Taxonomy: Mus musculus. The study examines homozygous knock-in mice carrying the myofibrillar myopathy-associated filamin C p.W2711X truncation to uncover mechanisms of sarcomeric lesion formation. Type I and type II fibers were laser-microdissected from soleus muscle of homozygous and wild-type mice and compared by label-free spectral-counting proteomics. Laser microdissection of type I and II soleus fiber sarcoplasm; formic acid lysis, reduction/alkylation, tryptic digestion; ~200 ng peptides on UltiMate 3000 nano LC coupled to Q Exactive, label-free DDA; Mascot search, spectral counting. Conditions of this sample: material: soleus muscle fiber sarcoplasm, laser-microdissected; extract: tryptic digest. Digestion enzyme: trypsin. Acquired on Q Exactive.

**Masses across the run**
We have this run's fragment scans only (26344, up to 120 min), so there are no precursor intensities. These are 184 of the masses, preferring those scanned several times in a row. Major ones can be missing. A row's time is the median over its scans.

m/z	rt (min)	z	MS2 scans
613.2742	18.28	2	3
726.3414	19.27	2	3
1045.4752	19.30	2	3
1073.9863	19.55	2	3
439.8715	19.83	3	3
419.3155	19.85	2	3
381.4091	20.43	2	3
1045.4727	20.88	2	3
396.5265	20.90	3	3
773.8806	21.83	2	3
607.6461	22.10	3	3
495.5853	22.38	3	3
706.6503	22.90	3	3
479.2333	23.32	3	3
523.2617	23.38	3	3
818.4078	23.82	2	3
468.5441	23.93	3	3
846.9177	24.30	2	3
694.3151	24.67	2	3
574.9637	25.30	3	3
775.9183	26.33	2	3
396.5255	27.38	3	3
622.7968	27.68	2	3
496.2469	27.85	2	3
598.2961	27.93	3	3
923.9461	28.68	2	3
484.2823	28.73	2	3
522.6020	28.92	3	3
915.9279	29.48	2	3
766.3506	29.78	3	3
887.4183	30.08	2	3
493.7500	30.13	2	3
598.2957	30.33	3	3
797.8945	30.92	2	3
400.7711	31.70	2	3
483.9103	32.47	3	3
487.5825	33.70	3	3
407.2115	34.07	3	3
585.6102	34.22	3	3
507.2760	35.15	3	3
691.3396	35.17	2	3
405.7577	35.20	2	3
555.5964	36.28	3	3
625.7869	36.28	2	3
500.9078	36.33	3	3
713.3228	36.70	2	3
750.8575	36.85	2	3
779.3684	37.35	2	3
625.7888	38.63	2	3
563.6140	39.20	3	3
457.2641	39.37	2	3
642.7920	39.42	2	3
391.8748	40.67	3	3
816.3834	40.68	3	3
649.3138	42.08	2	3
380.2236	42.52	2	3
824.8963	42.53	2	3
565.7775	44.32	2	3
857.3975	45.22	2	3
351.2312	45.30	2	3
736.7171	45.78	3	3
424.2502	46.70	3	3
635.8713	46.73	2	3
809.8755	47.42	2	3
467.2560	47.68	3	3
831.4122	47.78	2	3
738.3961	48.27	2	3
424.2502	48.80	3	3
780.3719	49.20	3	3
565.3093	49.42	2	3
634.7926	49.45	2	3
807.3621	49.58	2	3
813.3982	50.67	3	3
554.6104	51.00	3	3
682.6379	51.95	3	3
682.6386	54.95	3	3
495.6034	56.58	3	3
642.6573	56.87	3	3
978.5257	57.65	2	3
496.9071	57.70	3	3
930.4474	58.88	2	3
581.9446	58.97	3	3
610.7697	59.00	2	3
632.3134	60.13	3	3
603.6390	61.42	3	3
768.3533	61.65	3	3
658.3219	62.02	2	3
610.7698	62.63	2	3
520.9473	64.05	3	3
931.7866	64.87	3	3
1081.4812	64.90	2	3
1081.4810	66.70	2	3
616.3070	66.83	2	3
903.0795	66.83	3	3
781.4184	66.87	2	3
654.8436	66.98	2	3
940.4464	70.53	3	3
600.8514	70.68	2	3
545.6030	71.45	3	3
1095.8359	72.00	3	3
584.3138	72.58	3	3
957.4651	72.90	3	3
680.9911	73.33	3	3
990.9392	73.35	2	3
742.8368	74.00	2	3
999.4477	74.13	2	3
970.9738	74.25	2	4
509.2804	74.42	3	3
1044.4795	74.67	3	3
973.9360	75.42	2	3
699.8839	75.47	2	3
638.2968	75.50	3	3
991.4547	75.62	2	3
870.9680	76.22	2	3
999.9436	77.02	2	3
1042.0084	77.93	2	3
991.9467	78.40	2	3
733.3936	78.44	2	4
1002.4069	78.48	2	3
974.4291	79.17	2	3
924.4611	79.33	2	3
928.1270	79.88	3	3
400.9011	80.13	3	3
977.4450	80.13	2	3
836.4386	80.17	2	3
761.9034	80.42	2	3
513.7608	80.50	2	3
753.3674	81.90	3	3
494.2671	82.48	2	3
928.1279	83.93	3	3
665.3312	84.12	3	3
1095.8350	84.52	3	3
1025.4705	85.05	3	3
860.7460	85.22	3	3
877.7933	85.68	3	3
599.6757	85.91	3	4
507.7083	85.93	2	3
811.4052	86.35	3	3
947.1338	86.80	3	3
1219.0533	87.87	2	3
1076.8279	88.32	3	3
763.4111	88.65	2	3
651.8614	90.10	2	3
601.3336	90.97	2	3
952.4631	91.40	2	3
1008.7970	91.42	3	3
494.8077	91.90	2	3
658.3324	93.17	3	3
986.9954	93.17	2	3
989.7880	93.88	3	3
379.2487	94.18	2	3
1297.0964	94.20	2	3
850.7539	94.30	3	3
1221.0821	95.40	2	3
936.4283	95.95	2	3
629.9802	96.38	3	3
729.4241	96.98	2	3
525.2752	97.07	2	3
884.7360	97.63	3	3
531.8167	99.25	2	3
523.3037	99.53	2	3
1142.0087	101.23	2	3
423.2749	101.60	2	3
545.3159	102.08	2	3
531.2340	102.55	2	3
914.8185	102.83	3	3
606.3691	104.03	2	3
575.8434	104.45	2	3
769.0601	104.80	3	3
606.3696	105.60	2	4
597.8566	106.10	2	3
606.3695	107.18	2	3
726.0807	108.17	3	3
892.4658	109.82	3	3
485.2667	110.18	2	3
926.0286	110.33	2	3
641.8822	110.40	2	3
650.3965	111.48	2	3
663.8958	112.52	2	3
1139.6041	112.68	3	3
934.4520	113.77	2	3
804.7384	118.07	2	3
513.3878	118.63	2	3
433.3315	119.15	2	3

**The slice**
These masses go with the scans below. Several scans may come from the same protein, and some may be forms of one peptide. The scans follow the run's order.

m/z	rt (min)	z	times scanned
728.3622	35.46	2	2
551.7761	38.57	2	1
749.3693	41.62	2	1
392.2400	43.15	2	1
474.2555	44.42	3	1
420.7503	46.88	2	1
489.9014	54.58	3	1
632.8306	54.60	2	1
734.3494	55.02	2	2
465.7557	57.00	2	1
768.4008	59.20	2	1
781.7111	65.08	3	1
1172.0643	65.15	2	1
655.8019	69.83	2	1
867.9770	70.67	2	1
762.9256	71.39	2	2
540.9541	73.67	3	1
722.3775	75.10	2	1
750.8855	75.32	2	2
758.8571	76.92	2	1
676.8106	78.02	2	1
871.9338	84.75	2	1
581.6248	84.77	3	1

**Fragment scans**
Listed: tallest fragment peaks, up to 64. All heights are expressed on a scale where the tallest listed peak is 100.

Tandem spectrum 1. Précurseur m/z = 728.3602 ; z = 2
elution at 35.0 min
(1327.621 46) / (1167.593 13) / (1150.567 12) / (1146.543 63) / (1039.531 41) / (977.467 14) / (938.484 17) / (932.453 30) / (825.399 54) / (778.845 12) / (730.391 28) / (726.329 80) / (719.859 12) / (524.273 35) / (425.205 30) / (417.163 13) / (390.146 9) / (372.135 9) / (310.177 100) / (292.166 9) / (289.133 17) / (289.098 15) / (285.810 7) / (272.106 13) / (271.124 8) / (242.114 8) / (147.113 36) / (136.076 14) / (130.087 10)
Putative IDs:
1. KC(cam)QTLVSDVDYK (confident, 99%)
From: Nebulin (Neb, A0A571BF46)
Fragment matches: 310.177 = y2; 726.329 = y6; 1146.543 = b10; 825.399 = y7; 1327.621 = y11; 1039.531 = y9; 147.113 = y1; 524.273 = y4; 425.205 = y3; 932.453 = b8; 730.391 = b6; 289.133 = b2; 938.484 = y8; 289.098 = internal-C(cam)Q; 136.076 = immonium Y; 417.163 = internal-SDVD; 1167.593 = y10; 272.106 = b2-NH3; 1150.567 = y10-NH3; 130.087 = y1-NH3; 372.135 = internal-C(cam)QT-H2O; 390.146 = internal-C(cam)QT; 292.166 = y2-H2O; 271.124 = b2-H2O

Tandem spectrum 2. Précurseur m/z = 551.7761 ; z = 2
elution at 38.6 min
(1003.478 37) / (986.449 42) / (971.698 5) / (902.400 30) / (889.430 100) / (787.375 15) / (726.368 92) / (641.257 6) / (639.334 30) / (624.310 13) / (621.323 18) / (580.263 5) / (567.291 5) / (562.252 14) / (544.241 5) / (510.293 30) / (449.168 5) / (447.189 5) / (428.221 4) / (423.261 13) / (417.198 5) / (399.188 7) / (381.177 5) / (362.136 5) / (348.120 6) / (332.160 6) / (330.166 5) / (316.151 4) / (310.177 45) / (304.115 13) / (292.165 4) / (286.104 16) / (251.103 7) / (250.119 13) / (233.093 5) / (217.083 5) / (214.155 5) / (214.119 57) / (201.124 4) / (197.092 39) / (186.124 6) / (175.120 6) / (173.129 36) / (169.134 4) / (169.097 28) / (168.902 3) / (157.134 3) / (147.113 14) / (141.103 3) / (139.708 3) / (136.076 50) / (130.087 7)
Putative IDs:
1. VNYSESLYK (confident, 99%)
From: Nebulin (Neb, A0A571BF46)
Fragment matches: 889.430 = y7; 726.368 = y6; 214.119 = b2; 136.076 = immonium Y; 310.177 = y2; 986.449 = y8-NH3; 197.092 = b2-NH3; 1003.478 = y8; 173.129 = internal-SL-CO; 510.293 = y4; 639.334 = y5; 621.323 = y5-H2O; 286.104 = internal-SES-H2O; 147.113 = y1; 304.115 = internal-SES; 423.261 = y3; 130.087 = y1-NH3; 251.103 = internal-YS; 186.124 = a2; 330.166 = internal-ESL; 233.093 = internal-YS-H2O; 217.083 = internal-SE; 417.198 = internal-SESL; 447.189 = b4-NH3; 292.165 = y2-H2O; 201.124 = internal-SL

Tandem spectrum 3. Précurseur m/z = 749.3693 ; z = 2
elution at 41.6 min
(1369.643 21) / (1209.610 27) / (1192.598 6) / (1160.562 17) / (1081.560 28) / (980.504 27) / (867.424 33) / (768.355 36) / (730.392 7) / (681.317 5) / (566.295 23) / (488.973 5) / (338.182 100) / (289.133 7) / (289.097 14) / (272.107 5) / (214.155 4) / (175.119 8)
Putative IDs:
1. KC(cam)QTLVSDIDYR (confident, 99%)
From: Nebulin (Neb, A0A571BF46)
Fragment matches: 338.182 = y2; 768.355 = y6; 867.424 = y7; 1081.560 = y9; 1209.610 = y10; 980.504 = y8; 566.295 = y4; 1369.643 = y11; 1160.562 = b10; 289.097 = internal-C(cam)Q; 175.119 = y1; 730.392 = b6; 289.133 = b2; 272.107 = b2-NH3; 681.317 = y5

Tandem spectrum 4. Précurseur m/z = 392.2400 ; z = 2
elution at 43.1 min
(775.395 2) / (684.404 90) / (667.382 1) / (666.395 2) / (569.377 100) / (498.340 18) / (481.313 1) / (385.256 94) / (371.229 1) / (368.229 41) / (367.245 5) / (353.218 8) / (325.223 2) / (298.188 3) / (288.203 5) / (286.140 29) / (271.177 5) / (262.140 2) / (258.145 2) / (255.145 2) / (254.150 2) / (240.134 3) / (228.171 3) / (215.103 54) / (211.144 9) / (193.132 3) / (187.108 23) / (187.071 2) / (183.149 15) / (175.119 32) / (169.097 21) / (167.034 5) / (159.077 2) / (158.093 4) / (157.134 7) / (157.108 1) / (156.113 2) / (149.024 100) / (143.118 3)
Putative IDs:
1. VDAIPIR (confident, 99%)
From: Nebulin (Neb, A0A571BF46)
Fragment matches: 569.377 = y5; 385.256 = y3; 684.404 = y6; 215.103 = b2; 368.229 = y3-NH3; 175.119 = y1; 286.140 = b3; 187.108 = a2; 498.340 = y4; 183.149 = internal-IP-CO; 211.144 = internal-IP; 288.203 = y2; 367.245 = y3-H2O; 271.177 = y2-NH3; 158.093 = y1-NH3; 187.071 = internal-DA; 258.145 = a3; 159.077 = internal-DA-CO; 666.395 = y6-H2O; 481.313 = y4-NH3; 667.382 = y6-NH3; 157.108 = y1-H2O

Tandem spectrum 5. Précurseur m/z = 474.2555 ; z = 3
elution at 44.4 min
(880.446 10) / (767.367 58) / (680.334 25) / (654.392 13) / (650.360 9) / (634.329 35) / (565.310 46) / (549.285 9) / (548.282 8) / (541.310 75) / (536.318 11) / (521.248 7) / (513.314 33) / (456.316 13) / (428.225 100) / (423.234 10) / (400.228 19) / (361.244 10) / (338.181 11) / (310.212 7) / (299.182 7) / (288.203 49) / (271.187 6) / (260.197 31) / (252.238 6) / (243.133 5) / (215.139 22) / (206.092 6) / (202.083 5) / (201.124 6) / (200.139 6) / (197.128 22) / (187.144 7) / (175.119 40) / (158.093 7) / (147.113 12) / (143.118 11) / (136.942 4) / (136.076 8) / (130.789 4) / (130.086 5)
Putative IDs:
1. RAAEILSDNIYR (confident, 99%)
From: Nebulin (Neb, A0A571BF46)
Fragment matches: 428.225 = b4; 541.310 = b5; 767.367 = y6; 565.310 = y4; 175.119 = y1; 513.314 = a5; 680.334 = y5; 215.139 = internal-EI-CO; 400.228 = a4; 654.392 = b6; 338.181 = y2; 880.446 = y7; 136.076 = immonium Y; 548.282 = y4-NH3; 299.182 = b3; 158.093 = y1-NH3; 271.187 = a3; 201.124 = internal-LS; 243.133 = internal-EI

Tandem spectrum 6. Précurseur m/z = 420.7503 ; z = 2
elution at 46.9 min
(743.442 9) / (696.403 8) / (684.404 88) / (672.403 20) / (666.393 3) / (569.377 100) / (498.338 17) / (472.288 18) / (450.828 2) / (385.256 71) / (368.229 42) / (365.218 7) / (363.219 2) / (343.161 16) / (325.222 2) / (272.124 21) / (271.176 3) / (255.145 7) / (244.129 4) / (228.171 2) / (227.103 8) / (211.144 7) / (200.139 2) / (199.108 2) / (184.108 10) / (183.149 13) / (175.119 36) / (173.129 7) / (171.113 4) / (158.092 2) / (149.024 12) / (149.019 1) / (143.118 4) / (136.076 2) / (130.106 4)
Against scan 4, the neutral mass is about 57.02 Da heavier. Shared peaks include scan 4's y1, y3, y4, y5 and y6. Moved by the same mass: that scan's b2 to 272.124, b3 to 343.161.
Putative IDs:
1. (cam)-VDAIPIR (fairly confident, 90%)
From: Nebulin (Neb, A0A571BF46)
Fragment matches: 569.377 = y5; 684.404 = y6; 385.256 = y3; 368.229 = y3-NH3; 175.119 = y1; 272.124 = b2; 498.338 = y4; 343.161 = b3; 183.149 = internal-IP-CO; 211.144 = internal-IP; 244.129 = a2; 271.176 = y2-NH3; 158.092 = y1-NH3

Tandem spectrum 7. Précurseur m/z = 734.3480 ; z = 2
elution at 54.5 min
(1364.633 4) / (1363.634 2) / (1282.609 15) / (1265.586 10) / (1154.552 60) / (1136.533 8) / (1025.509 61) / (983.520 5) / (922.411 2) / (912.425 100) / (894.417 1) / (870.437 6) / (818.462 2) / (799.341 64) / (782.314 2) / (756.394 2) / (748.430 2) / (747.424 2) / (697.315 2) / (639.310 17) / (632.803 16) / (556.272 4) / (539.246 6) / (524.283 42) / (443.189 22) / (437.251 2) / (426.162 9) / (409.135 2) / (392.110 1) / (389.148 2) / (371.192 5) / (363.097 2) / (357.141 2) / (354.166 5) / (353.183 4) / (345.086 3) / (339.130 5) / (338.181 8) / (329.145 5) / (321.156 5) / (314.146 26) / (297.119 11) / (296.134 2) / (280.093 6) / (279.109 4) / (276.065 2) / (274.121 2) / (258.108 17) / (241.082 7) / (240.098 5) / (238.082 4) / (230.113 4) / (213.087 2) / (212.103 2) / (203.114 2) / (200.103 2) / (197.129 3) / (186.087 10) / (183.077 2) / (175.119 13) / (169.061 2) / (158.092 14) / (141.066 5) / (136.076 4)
Putative IDs:
1. NAQEILC(cam)DSVYR (confident, 99%)
From: Nebulin (Neb, A0A571BF46)
Fragment matches: 912.425 = y7; 799.341 = y6; 1025.509 = y8; 1154.552 = y9; 524.283 = y4; 314.146 = b3; 443.189 = b4; 258.108 = internal-QE; 639.310 = y5; 632.803 = y10-H2O 2+; 1282.609 = y10; 158.092 = a2; 175.119 = y1; 297.119 = b3-NH3; 186.087 = b2; 1265.586 = y10-NH3; 426.162 = b4-NH3; 338.181 = y2; 1136.533 = y9-H2O; 539.246 = b5-NH3; 329.145 = internal-AQE; 321.156 = y2-NH3; 371.192 = internal-QEI; 240.098 = internal-QE-H2O; 136.076 = immonium Y; 556.272 = b5; 230.113 = internal-QE-CO; 353.183 = internal-QEI-H2O; 345.086 = internal-C(cam)DS-H2O; 782.314 = y6-NH3; 437.251 = y3; 389.148 = internal-LC(cam)D; 200.103 = internal-AQ; 363.097 = internal-C(cam)DS; 296.134 = b3-H2O; 276.065 = internal-C(cam)D; 274.121 = internal-LC(cam); 169.061 = b2-NH3; 894.417 = y7-H2O

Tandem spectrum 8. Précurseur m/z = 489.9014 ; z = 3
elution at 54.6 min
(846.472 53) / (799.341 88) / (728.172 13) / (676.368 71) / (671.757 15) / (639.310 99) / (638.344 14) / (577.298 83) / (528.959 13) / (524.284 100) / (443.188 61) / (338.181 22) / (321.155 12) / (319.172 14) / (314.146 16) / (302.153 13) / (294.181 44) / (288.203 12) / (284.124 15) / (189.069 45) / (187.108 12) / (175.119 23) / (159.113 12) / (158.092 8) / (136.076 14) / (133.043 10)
Same neutral mass as scan 7, at another charge and at about the same time. Shared peaks include that scan's b3, b4, y1, y2, y4, y5 and y6.
Putative IDs:
1. NAQEILC(cam)DSVYR (confident, 99%)
From: Nebulin (Neb, A0A571BF46)
Fragment matches: 524.284 = y4; 639.310 = y5; 799.341 = y6; 443.188 = b4; 175.119 = y1; 338.181 = y2; 314.146 = b3; 136.076 = immonium Y; 159.113 = internal-SV-CO; 187.108 = internal-SV; 321.155 = y2-NH3; 133.043 = immonium C(cam); 158.092 = a2

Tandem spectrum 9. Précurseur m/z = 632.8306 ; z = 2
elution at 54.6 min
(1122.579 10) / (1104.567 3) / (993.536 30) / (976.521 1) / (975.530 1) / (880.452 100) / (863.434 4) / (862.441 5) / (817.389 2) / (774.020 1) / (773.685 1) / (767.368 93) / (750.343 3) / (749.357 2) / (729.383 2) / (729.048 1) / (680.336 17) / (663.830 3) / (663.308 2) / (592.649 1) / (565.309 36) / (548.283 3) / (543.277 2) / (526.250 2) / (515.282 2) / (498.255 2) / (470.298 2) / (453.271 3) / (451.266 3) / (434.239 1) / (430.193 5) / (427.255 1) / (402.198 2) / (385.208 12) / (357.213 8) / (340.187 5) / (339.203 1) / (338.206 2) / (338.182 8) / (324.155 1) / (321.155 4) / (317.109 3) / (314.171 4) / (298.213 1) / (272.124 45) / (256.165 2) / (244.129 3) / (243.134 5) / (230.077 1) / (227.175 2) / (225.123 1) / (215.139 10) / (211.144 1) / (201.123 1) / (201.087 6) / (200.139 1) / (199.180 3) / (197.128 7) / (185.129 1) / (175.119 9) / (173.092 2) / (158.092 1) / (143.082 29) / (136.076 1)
Against scan 5, this peptide measures about 156.10 Da lighter. Recurring here: scan 5's y1, y2, y4, y5, y6 and y7. Moved by the same mass: scan 5's b3 to 143.082 (b2 here), b4 to 272.124 (b3 here), b5 to 385.208 (b4 here).
Putative IDs:
1. AAEILSDNIYR (confident, 99%)
From: Nebulin (Neb, A0A571BF46)
Fragment matches: 880.452 = y7; 767.368 = y6; 272.124 = b3; 565.309 = y4; 993.536 = y8; 143.082 = b2; 680.336 = y5; 385.208 = b4; 1122.579 = y9; 215.139 = internal-EI-CO; 175.119 = y1; 357.213 = a4; 338.182 = y2; 201.087 = internal-AE; 862.441 = y7-H2O; 430.193 = internal-LSDN; 243.134 = internal-EI; 321.155 = y2-NH3; 314.171 = internal-AEI; 317.109 = internal-SDN; 244.129 = a3; 451.266 = y3; 548.283 = y4-NH3; 199.180 = internal-IL-CO; 750.343 = y6-NH3; 1104.567 = y9-H2O; 227.175 = internal-IL; 663.308 = y5-NH3; 173.092 = internal-AE-CO; 749.357 = y6-H2O; 975.530 = y8-H2O; 158.092 = y1-NH3; 225.123 = internal-EI-H2O; 427.255 = internal-AEIL; 230.077 = internal-DN; 201.123 = internal-LS; 434.239 = y3-NH3; 136.076 = immonium Y

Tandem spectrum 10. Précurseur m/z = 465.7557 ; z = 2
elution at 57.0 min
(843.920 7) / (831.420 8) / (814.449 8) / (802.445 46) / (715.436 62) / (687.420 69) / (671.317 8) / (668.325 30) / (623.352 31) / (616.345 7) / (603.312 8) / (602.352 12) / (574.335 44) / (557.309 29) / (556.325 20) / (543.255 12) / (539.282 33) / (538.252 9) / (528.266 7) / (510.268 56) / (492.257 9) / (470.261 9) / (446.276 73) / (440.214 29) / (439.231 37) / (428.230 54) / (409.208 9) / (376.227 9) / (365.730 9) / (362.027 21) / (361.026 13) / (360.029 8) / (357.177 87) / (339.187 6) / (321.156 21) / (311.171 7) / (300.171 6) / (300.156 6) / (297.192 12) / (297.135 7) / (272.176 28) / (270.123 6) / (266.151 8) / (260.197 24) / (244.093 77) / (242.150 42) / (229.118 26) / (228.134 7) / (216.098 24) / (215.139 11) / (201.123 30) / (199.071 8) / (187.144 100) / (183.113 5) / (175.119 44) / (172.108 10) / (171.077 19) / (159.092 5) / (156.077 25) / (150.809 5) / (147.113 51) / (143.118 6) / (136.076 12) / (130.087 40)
Putative IDs:
1. (cam)-ADLQWLK (fairly confident, 90%)
From: Nebulin (Neb, A0A571BF46)
Fragment matches: 357.177 = b3; 244.093 = b2; 446.276 = y3; 687.420 = y5; 428.230 = internal-LQW; 147.113 = y1; 802.445 = y6; 574.335 = y4; 130.087 = y1-NH3; 557.309 = y4-NH3; 216.098 = a2; 260.197 = y2; 556.325 = y4-H2O; 543.255 = internal-DLQW; 671.317 = b5; 159.092 = immonium W

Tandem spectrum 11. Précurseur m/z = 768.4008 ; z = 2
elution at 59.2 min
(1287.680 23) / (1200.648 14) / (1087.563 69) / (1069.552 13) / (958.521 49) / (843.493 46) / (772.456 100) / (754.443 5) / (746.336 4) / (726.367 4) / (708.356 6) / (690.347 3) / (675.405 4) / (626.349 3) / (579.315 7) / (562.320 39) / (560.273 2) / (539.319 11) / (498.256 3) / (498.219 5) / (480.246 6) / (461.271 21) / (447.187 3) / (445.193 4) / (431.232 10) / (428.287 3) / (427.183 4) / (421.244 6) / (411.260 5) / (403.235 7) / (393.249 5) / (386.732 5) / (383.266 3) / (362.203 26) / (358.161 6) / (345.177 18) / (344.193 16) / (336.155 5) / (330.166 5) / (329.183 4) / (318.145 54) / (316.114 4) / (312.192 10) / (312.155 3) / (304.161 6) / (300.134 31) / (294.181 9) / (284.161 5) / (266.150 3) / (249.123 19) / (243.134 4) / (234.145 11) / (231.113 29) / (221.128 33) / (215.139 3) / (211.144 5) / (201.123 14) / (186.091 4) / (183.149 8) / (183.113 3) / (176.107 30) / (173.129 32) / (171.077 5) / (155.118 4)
Putative IDs:
1. FTSIEDAPITVQSK (confident, 99%)
From: Nebulin (Neb, A0A571BF46)
Fragment matches: 772.456 = y7; 1087.563 = y10; 318.145 = b3-H2O; 958.521 = y9; 843.493 = y8; 562.320 = y5; 221.128 = a2; 173.129 = internal-SI-CO; 231.113 = b2-H2O; 362.203 = y3; 1287.680 = y12; 461.271 = y4; 249.123 = b2; 345.177 = y3-NH3; 344.193 = y3-H2O; 1200.648 = y11; 201.123 = internal-SI; 1069.552 = y10-H2O; 234.145 = y2; 539.319 = internal-PITVQ; 312.192 = internal-PIT; 431.232 = b4-H2O; 294.181 = internal-PIT-H2O; 183.149 = internal-PI-CO; 358.161 = internal-IED; 336.155 = b3; 411.260 = internal-PITV; 386.732 = y7 2+; 330.166 = internal-SIE; 754.443 = y7-H2O; 211.144 = internal-PI; 243.134 = internal-IE; 675.405 = y6; 316.114 = internal-EDA; 746.336 = b7-H2O; 329.183 = internal-TVQ; 445.193 = internal-SIED; 626.349 = internal-PITVQS; 215.139 = internal-IT; 312.155 = internal-SIE-H2O; 183.113 = internal-SI-H2O; 560.273 = b5-H2O

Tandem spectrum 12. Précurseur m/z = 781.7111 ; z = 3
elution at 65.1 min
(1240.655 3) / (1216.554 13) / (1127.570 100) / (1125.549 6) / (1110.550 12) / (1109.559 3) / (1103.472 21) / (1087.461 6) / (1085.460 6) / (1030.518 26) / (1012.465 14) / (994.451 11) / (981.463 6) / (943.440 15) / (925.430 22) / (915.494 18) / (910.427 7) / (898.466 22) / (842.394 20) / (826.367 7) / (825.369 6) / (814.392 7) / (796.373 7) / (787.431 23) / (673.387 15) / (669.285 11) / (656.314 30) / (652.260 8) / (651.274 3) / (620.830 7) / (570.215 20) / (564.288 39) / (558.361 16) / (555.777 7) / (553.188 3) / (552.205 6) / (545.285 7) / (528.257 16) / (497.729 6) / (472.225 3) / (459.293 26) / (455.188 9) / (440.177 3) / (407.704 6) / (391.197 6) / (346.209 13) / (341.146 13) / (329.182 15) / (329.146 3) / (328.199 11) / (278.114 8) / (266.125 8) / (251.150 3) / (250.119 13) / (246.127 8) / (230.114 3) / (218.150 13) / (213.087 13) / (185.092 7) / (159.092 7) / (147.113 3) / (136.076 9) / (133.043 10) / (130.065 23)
Putative IDs:
1. NYLHQWTC(cam)LPDQNDVIQAK (confident, 99%)
From: Nebulin (Neb, A0A571BF46)
Fragment matches: 1127.570 = y10; 564.288 = y10 2+; 656.314 = b5; 459.293 = y4; 1030.518 = y9; 787.431 = y7; 898.466 = y8-NH3; 925.430 = b7-H2O; 1103.472 = b8; 570.215 = internal-PDQND; 842.394 = b6; 915.494 = y8; 528.257 = b4; 558.361 = y5; 329.182 = y3-NH3; 673.387 = y6; 943.440 = b7; 250.119 = a2; 346.209 = y3; 1216.554 = b9; 341.146 = internal-PDQ; 213.087 = internal-PD; 218.150 = y2; 1110.550 = y10-NH3; 669.285 = internal-PDQNDV; 328.199 = y3-H2O; 133.043 = immonium C(cam); 455.188 = internal-PDQN; 136.076 = immonium Y; 266.125 = internal-HQ; 278.114 = b2; 555.777 = y10-NH3 2+; 159.092 = immonium W; 620.830 = y11 2+; 185.092 = internal-PD-CO; 825.369 = b6-NH3; 391.197 = b3; 1085.460 = b8-H2O; 329.146 = internal-NDV; 147.113 = y1; 1109.559 = y10-H2O; 1240.655 = y11; 472.225 = b7 2+; 251.150 = internal-LH

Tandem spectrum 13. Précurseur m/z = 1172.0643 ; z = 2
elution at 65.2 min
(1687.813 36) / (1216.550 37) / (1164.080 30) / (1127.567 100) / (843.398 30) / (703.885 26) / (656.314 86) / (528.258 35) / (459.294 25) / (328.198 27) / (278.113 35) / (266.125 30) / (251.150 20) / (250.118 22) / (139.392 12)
Same neutral mass as scan 12, in a different charge state and at about the same time. Recurring here: that scan's b2, b4, b5, b9, y4 and y10.
Putative IDs:
1. NYLHQWTC(cam)LPDQNDVIQAK (fairly confident, 90%)
From: Nebulin (Neb, A0A571BF46)
Fragment matches: 1127.567 = y10; 656.314 = b5; 1216.550 = b9; 1687.813 = y14; 278.113 = b2; 528.258 = b4; 266.125 = internal-HQ; 328.198 = y3-H2O; 459.294 = y4; 250.118 = a2; 251.150 = internal-LH

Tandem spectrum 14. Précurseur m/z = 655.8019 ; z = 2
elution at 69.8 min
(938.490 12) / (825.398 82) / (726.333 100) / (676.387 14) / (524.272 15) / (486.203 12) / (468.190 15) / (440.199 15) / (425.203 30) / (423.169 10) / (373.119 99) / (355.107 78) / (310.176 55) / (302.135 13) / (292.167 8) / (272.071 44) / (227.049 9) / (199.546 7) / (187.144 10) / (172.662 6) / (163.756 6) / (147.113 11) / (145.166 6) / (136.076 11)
Relative to scan 1, the neutral mass is about 145.12 Da lighter. Recurring here: that scan's y1, y2, y3, y4, y6, y7 and y8.
Putative IDs:
1. C(cam)Q(-nh3)TLVSDVDYK (leaning, 75%)
From: Nebulin (Neb, A0A571BF46), if the peptide is right
Fragment matches: 726.333 = y6; 373.119 = b3; 825.398 = y7; 355.107 = b3-H2O; 310.176 = y2; 272.071 = b2; 425.203 = y3; 468.190 = b4-H2O; 524.272 = y4; 302.135 = internal-VSD; 486.203 = b4; 938.490 = y8; 136.076 = immonium Y; 147.113 = y1; 292.167 = y2-H2O

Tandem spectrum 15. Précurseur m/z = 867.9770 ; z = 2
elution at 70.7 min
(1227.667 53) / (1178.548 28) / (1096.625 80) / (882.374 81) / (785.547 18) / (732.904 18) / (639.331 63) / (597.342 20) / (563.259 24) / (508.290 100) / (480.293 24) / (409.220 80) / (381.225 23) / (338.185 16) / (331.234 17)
Putative IDs:
1. ASIHVMPDTPEILLAK (fairly confident, 90%)
From: Nebulin (Neb, A0A571BF46)
Fragment matches: 508.290 = b5; 1096.625 = y10; 409.220 = b4; 639.331 = b6; 1227.667 = y11; 1178.548 = b11; 480.293 = a5; 381.225 = a4; 331.234 = y3; 338.185 = internal-SIH

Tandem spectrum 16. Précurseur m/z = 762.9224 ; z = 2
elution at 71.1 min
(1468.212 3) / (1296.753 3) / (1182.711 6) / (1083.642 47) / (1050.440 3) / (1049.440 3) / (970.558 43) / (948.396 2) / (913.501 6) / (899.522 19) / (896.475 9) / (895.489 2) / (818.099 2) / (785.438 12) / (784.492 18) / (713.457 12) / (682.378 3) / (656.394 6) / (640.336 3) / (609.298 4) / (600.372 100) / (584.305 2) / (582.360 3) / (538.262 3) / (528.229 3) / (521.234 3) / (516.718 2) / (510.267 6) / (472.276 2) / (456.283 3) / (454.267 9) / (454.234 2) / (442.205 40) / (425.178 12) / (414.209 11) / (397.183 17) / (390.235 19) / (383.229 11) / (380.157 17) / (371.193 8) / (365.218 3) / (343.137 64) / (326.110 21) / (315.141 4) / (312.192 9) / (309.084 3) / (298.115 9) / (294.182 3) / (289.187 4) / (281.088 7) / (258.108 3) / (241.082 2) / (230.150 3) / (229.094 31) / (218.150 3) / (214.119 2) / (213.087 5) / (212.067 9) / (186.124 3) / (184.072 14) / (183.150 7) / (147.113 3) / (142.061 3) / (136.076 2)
Putative IDs:
1. (cam)-GNNVLADAIPITAAK (tentative, 55%)
From: Nebulin (Neb, A0A571BF46), if the peptide is right
Fragment matches: 600.372 = y6; 343.137 = b3; 1083.642 = y11; 970.558 = y10; 442.205 = b4; 229.094 = b2; 326.110 = b3-NH3; 899.522 = y9; 390.235 = y4; 784.492 = y8; 425.178 = b4-NH3; 713.457 = y7; 414.209 = a4; 383.229 = internal-PITA; 312.192 = internal-PIT; 454.267 = internal-PITAA; 212.067 = b2-NH3; 371.193 = internal-LADA; 1182.711 = y12; 289.187 = y3; 609.298 = b6-NH3; 315.141 = a3; 218.150 = y2; 538.262 = b5-NH3; 186.124 = internal-NV-CO; 1296.753 = y13; 147.113 = y1; 294.182 = internal-PIT-H2O; 582.360 = y6-H2O; 258.108 = internal-ADA; 214.119 = internal-NV

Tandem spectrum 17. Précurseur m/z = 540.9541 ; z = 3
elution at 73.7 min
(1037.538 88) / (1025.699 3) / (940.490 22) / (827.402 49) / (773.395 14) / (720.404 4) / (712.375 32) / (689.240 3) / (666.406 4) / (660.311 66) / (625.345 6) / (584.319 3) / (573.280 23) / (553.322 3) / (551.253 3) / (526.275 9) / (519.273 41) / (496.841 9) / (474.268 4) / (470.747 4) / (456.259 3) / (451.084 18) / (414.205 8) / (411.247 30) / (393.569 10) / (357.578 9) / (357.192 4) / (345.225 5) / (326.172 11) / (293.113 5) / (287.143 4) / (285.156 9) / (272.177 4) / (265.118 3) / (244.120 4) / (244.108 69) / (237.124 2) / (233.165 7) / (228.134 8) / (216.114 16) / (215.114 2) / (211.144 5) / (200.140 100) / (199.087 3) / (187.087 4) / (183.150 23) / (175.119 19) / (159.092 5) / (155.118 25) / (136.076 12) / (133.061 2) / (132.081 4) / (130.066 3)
Putative IDs:
1. (cam)-GIGWIPLDSVDHVR (leaning, 70%)
From: Nebulin (Neb, A0A571BF46), if the peptide is right
Fragment matches: 200.140 = a2; 1037.538 = y9; 244.108 = internal-GW; 827.402 = y7; 519.273 = y9 2+; 712.375 = y6; 411.247 = y3; 183.150 = internal-IP-CO; 940.490 = y8; 175.119 = y1; 216.114 = internal-GW-CO; 326.172 = internal-PLD; 285.156 = b3; 526.275 = y4; 228.134 = b2; 414.205 = y7 2+; 625.345 = y5; 211.144 = internal-IP; 159.092 = immonium W; 470.747 = y8 2+; 357.192 = internal-IGW; 584.319 = b5

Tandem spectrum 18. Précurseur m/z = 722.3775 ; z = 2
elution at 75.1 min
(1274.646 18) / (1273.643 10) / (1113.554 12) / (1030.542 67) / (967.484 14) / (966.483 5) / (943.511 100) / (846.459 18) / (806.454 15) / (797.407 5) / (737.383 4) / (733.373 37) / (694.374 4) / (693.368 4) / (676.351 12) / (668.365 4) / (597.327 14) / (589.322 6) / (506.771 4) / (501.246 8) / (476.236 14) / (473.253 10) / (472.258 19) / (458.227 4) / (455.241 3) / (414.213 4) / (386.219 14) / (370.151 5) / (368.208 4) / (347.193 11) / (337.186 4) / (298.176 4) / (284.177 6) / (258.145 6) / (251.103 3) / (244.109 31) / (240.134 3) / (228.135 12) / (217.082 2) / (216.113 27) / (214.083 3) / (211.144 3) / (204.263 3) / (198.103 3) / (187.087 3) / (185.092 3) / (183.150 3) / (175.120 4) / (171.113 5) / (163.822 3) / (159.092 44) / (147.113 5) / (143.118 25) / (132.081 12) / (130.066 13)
Putative IDs:
1. GIGWSPLGSLEAEK (confident, 99%)
From: Nebulin (Neb, A0A571BF46)
Fragment matches: 943.511 = y9; 1030.542 = y10; 159.092 = immonium W; 733.373 = y7; 244.109 = internal-GW; 216.113 = internal-GW-CO; 143.118 = a2; 472.258 = y9 2+; 846.459 = y8; 386.219 = a4; 476.236 = y4; 597.327 = internal-PLGSLE; 676.351 = y6; 228.135 = b3; 347.193 = y3; 473.253 = a5; 1273.643 = y12; 501.246 = b5; 258.145 = y2-H2O; 589.322 = y5; 171.113 = b2; 147.113 = y1; 458.227 = y4-H2O; 414.213 = b4; 298.176 = internal-SPL; 506.771 = y10-H2O 2+; 693.368 = b7-H2O; 183.150 = internal-PL-CO; 211.144 = internal-PL; 185.092 = internal-SP

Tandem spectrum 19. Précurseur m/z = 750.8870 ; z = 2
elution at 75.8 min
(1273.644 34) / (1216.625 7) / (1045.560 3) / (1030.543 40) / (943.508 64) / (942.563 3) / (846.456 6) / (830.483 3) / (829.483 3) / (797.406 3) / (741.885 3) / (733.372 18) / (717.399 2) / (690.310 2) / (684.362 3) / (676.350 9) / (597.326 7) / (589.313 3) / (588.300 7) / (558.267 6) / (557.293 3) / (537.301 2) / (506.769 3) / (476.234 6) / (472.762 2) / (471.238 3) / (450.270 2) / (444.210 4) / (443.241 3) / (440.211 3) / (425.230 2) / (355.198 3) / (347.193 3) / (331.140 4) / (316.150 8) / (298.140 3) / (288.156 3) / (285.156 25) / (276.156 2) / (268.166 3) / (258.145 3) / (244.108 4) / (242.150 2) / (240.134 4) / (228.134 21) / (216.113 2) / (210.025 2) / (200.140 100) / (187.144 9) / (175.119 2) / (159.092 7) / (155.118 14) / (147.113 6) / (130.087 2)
Relative to scan 18, this peptide measures about 57.02 Da heavier. Shared peaks include that scan's y4, y5, y6, y7, y8, y9, y10 and y12. Shifted by that mass: scan 18's b2 to 228.134, b3 to 285.156, b4 to 471.238, b5 to 558.267.
Putative IDs:
1. (cam)-GIGWSPLGSLEAEK (leaning, 70%)
From: Nebulin (Neb, A0A571BF46), if the peptide is right
Fragment matches: 200.140 = a2; 943.508 = y9; 1030.543 = y10; 1273.644 = y12; 285.156 = b3; 228.134 = b2; 733.372 = y7; 676.350 = y6; 1216.625 = y11; 159.092 = immonium W; 597.326 = internal-PLGSLE; 147.113 = y1; 846.456 = y8; 558.267 = b5; 476.234 = y4; 331.140 = internal-GWS; 244.108 = internal-GW; 741.885 = p-H2O 2+; 258.145 = y2-H2O; 347.193 = y3; 506.769 = y10-H2O 2+; 443.241 = a4; 471.238 = b4; 268.166 = internal-PLG; 589.313 = y5; 355.198 = internal-SPLG; 130.087 = y1-NH3; 216.113 = internal-GW-CO; 276.156 = y2

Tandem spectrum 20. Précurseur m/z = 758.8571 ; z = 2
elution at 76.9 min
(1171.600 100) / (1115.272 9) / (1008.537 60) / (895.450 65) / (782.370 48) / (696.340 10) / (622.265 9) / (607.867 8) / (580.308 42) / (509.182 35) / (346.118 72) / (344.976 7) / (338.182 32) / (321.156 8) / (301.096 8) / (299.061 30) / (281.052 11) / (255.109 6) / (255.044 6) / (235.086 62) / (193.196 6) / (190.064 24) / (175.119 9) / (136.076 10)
Putative IDs:
1. (cam)-C(cam)QYILSDLEYR (leaning, 75%)
From: Nebulin (Neb, A0A571BF46), if the peptide is right
Fragment matches: 1171.600 = y9; 346.118 = b2; 895.450 = y7; 1008.537 = y8; 782.370 = y6; 580.308 = y4; 509.182 = b3; 338.182 = y2; 190.064 = a1; 136.076 = immonium Y; 175.119 = y1; 622.265 = b4; 321.156 = y2-NH3

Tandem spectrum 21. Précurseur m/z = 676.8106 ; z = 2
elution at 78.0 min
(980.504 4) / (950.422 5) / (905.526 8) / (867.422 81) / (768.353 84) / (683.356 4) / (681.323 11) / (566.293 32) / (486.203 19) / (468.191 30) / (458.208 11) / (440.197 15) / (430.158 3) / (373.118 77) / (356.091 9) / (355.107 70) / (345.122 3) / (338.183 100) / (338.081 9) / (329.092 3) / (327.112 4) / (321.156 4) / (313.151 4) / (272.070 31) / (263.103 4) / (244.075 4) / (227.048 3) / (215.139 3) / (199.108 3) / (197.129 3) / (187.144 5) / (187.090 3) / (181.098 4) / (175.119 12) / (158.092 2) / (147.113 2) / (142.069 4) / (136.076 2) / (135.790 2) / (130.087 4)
Compared with scan 3, the neutral mass is about 145.12 Da lighter. The peaks in common include scan 3's y1, y2, y4, y5, y6, y7 and y8.
Putative IDs:
1. C(cam)Q(-nh3)TLVSDIDYR (leaning, 75%)
From: Nebulin (Neb, A0A571BF46), if the peptide is right
Fragment matches: 338.183 = y2; 768.353 = y6; 867.422 = y7; 373.118 = b3; 355.107 = b3-H2O; 566.293 = y4; 272.070 = b2; 468.191 = b4-H2O; 486.203 = b4; 175.119 = y1; 681.323 = y5; 458.208 = a4; 356.091 = b3-NH3; 187.144 = internal-TL-CO; 321.156 = y2-NH3; 244.075 = a2; 980.504 = y8; 215.139 = internal-TL; 345.122 = a3; 197.129 = internal-TL-H2O; 158.092 = y1-NH3; 136.076 = immonium Y

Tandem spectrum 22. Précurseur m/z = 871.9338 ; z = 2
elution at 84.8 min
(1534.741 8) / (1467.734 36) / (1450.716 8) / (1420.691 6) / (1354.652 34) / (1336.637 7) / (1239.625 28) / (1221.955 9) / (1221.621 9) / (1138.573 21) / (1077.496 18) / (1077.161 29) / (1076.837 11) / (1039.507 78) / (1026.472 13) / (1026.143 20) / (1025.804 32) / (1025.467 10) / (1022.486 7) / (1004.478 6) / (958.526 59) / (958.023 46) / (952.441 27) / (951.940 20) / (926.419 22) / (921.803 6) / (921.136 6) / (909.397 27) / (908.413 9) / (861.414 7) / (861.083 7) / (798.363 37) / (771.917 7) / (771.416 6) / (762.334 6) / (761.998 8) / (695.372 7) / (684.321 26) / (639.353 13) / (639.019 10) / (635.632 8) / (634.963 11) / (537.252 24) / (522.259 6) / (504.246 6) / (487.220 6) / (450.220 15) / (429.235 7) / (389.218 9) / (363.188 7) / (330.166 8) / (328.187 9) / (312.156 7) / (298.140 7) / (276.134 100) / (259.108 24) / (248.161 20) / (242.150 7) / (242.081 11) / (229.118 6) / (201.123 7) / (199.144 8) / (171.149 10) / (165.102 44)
Putative IDs:
1. FQLDTVLQNFSSDTK (confident, 99%)
From: Nebulin (Neb, A0A571BF46)
Fragment matches: 276.134 = b2; 1039.507 = y9; 798.363 = y7; 1467.734 = y13; 1354.652 = y12; 1239.625 = y11; 909.397 = y8-NH3; 684.321 = y6; 537.252 = y5; 259.108 = b2-NH3; 926.419 = y8; 1138.573 = y10; 248.161 = y2; 450.220 = y4; 389.218 = b3; 908.413 = y8-H2O; 1221.621 = y11-H2O; 1450.716 = y13-NH3; 330.166 = internal-LDT; 312.156 = internal-LDT-H2O; 363.188 = y3; 1022.486 = y9-NH3; 429.235 = internal-LDTV; 1336.637 = y12-H2O; 242.150 = internal-QL; 201.123 = internal-TV; 487.220 = b4-NH3; 504.246 = b4; 229.118 = internal-LD

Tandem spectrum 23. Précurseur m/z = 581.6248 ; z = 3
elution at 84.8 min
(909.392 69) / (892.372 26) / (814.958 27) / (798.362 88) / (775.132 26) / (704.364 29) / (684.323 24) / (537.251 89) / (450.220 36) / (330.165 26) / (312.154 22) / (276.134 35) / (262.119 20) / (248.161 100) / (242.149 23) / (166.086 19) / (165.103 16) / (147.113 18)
Same neutral mass as scan 22, in a different charge state and at about the same time. Recurring here: scan 22's b2, y2, y4, y5, y6 and y7.
Putative IDs:
1. FQLDTVLQNFSSDTK (confident, 99%)
From: Nebulin (Neb, A0A571BF46)
Fragment matches: 248.161 = y2; 537.251 = y5; 798.362 = y7; 909.392 = y8-NH3; 450.220 = y4; 276.134 = b2; 704.364 = b6; 330.165 = internal-LDT; 684.323 = y6; 242.149 = internal-QL; 312.154 = internal-LDT-H2O; 262.119 = internal-NF; 147.113 = y1

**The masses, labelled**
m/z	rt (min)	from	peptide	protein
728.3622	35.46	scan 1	KC(cam)QTLVSDVDYK	Neb
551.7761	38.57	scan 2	VNYSESLYK	Neb
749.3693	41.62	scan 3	KC(cam)QTLVSDIDYR	Neb
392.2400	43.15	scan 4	VDAIPIR	Neb
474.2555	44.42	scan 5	RAAEILSDNIYR	Neb
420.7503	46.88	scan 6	(cam)-VDAIPIR	Neb
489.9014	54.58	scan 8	NAQEILC(cam)DSVYR	Neb
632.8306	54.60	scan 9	AAEILSDNIYR	Neb
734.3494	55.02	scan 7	NAQEILC(cam)DSVYR	Neb
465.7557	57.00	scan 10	(cam)-ADLQWLK	Neb
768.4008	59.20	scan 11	FTSIEDAPITVQSK	Neb
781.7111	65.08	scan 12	NYLHQWTC(cam)LPDQNDVIQAK	Neb
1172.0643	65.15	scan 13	NYLHQWTC(cam)LPDQNDVIQAK	Neb
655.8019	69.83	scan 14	C(cam)Q(-nh3)TLVSDVDYK (uncertain)	Neb, if the peptide is right
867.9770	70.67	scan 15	ASIHVMPDTPEILLAK	Neb
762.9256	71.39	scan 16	(cam)-GNNVLADAIPITAAK (uncertain)	Neb, if the peptide is right
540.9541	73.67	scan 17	(cam)-GIGWIPLDSVDHVR (uncertain)	Neb, if the peptide is right
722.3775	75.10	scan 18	GIGWSPLGSLEAEK	Neb
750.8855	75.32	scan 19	(cam)-GIGWSPLGSLEAEK (uncertain)	Neb, if the peptide is right
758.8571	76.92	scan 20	(cam)-C(cam)QYILSDLEYR (uncertain)	Neb, if the peptide is right
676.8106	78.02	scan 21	C(cam)Q(-nh3)TLVSDIDYR (uncertain)	Neb, if the peptide is right
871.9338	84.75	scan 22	FQLDTVLQNFSSDTK	Neb
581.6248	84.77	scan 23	FQLDTVLQNFSSDTK	Neb

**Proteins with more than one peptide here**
- Scans 1, 2, 3, 4, 5, 6, 7, 8, 9, 10, 11, 12, 13, 15, 18, 22 and 23: 13 peptides of Nebulin (Neb, A0A571BF46). These scans cover residues 402-416, 988-1001, 2378-2396, 2416-2429, 2652-2658, 2989-2997, 3161-3172, 3581-3592, 3741-3747, 3942-3957, 4619-4630 and 4795-4806 of its 7488 residues. Scans 14, 16, 17, 19, 20 and 21 may belong here too.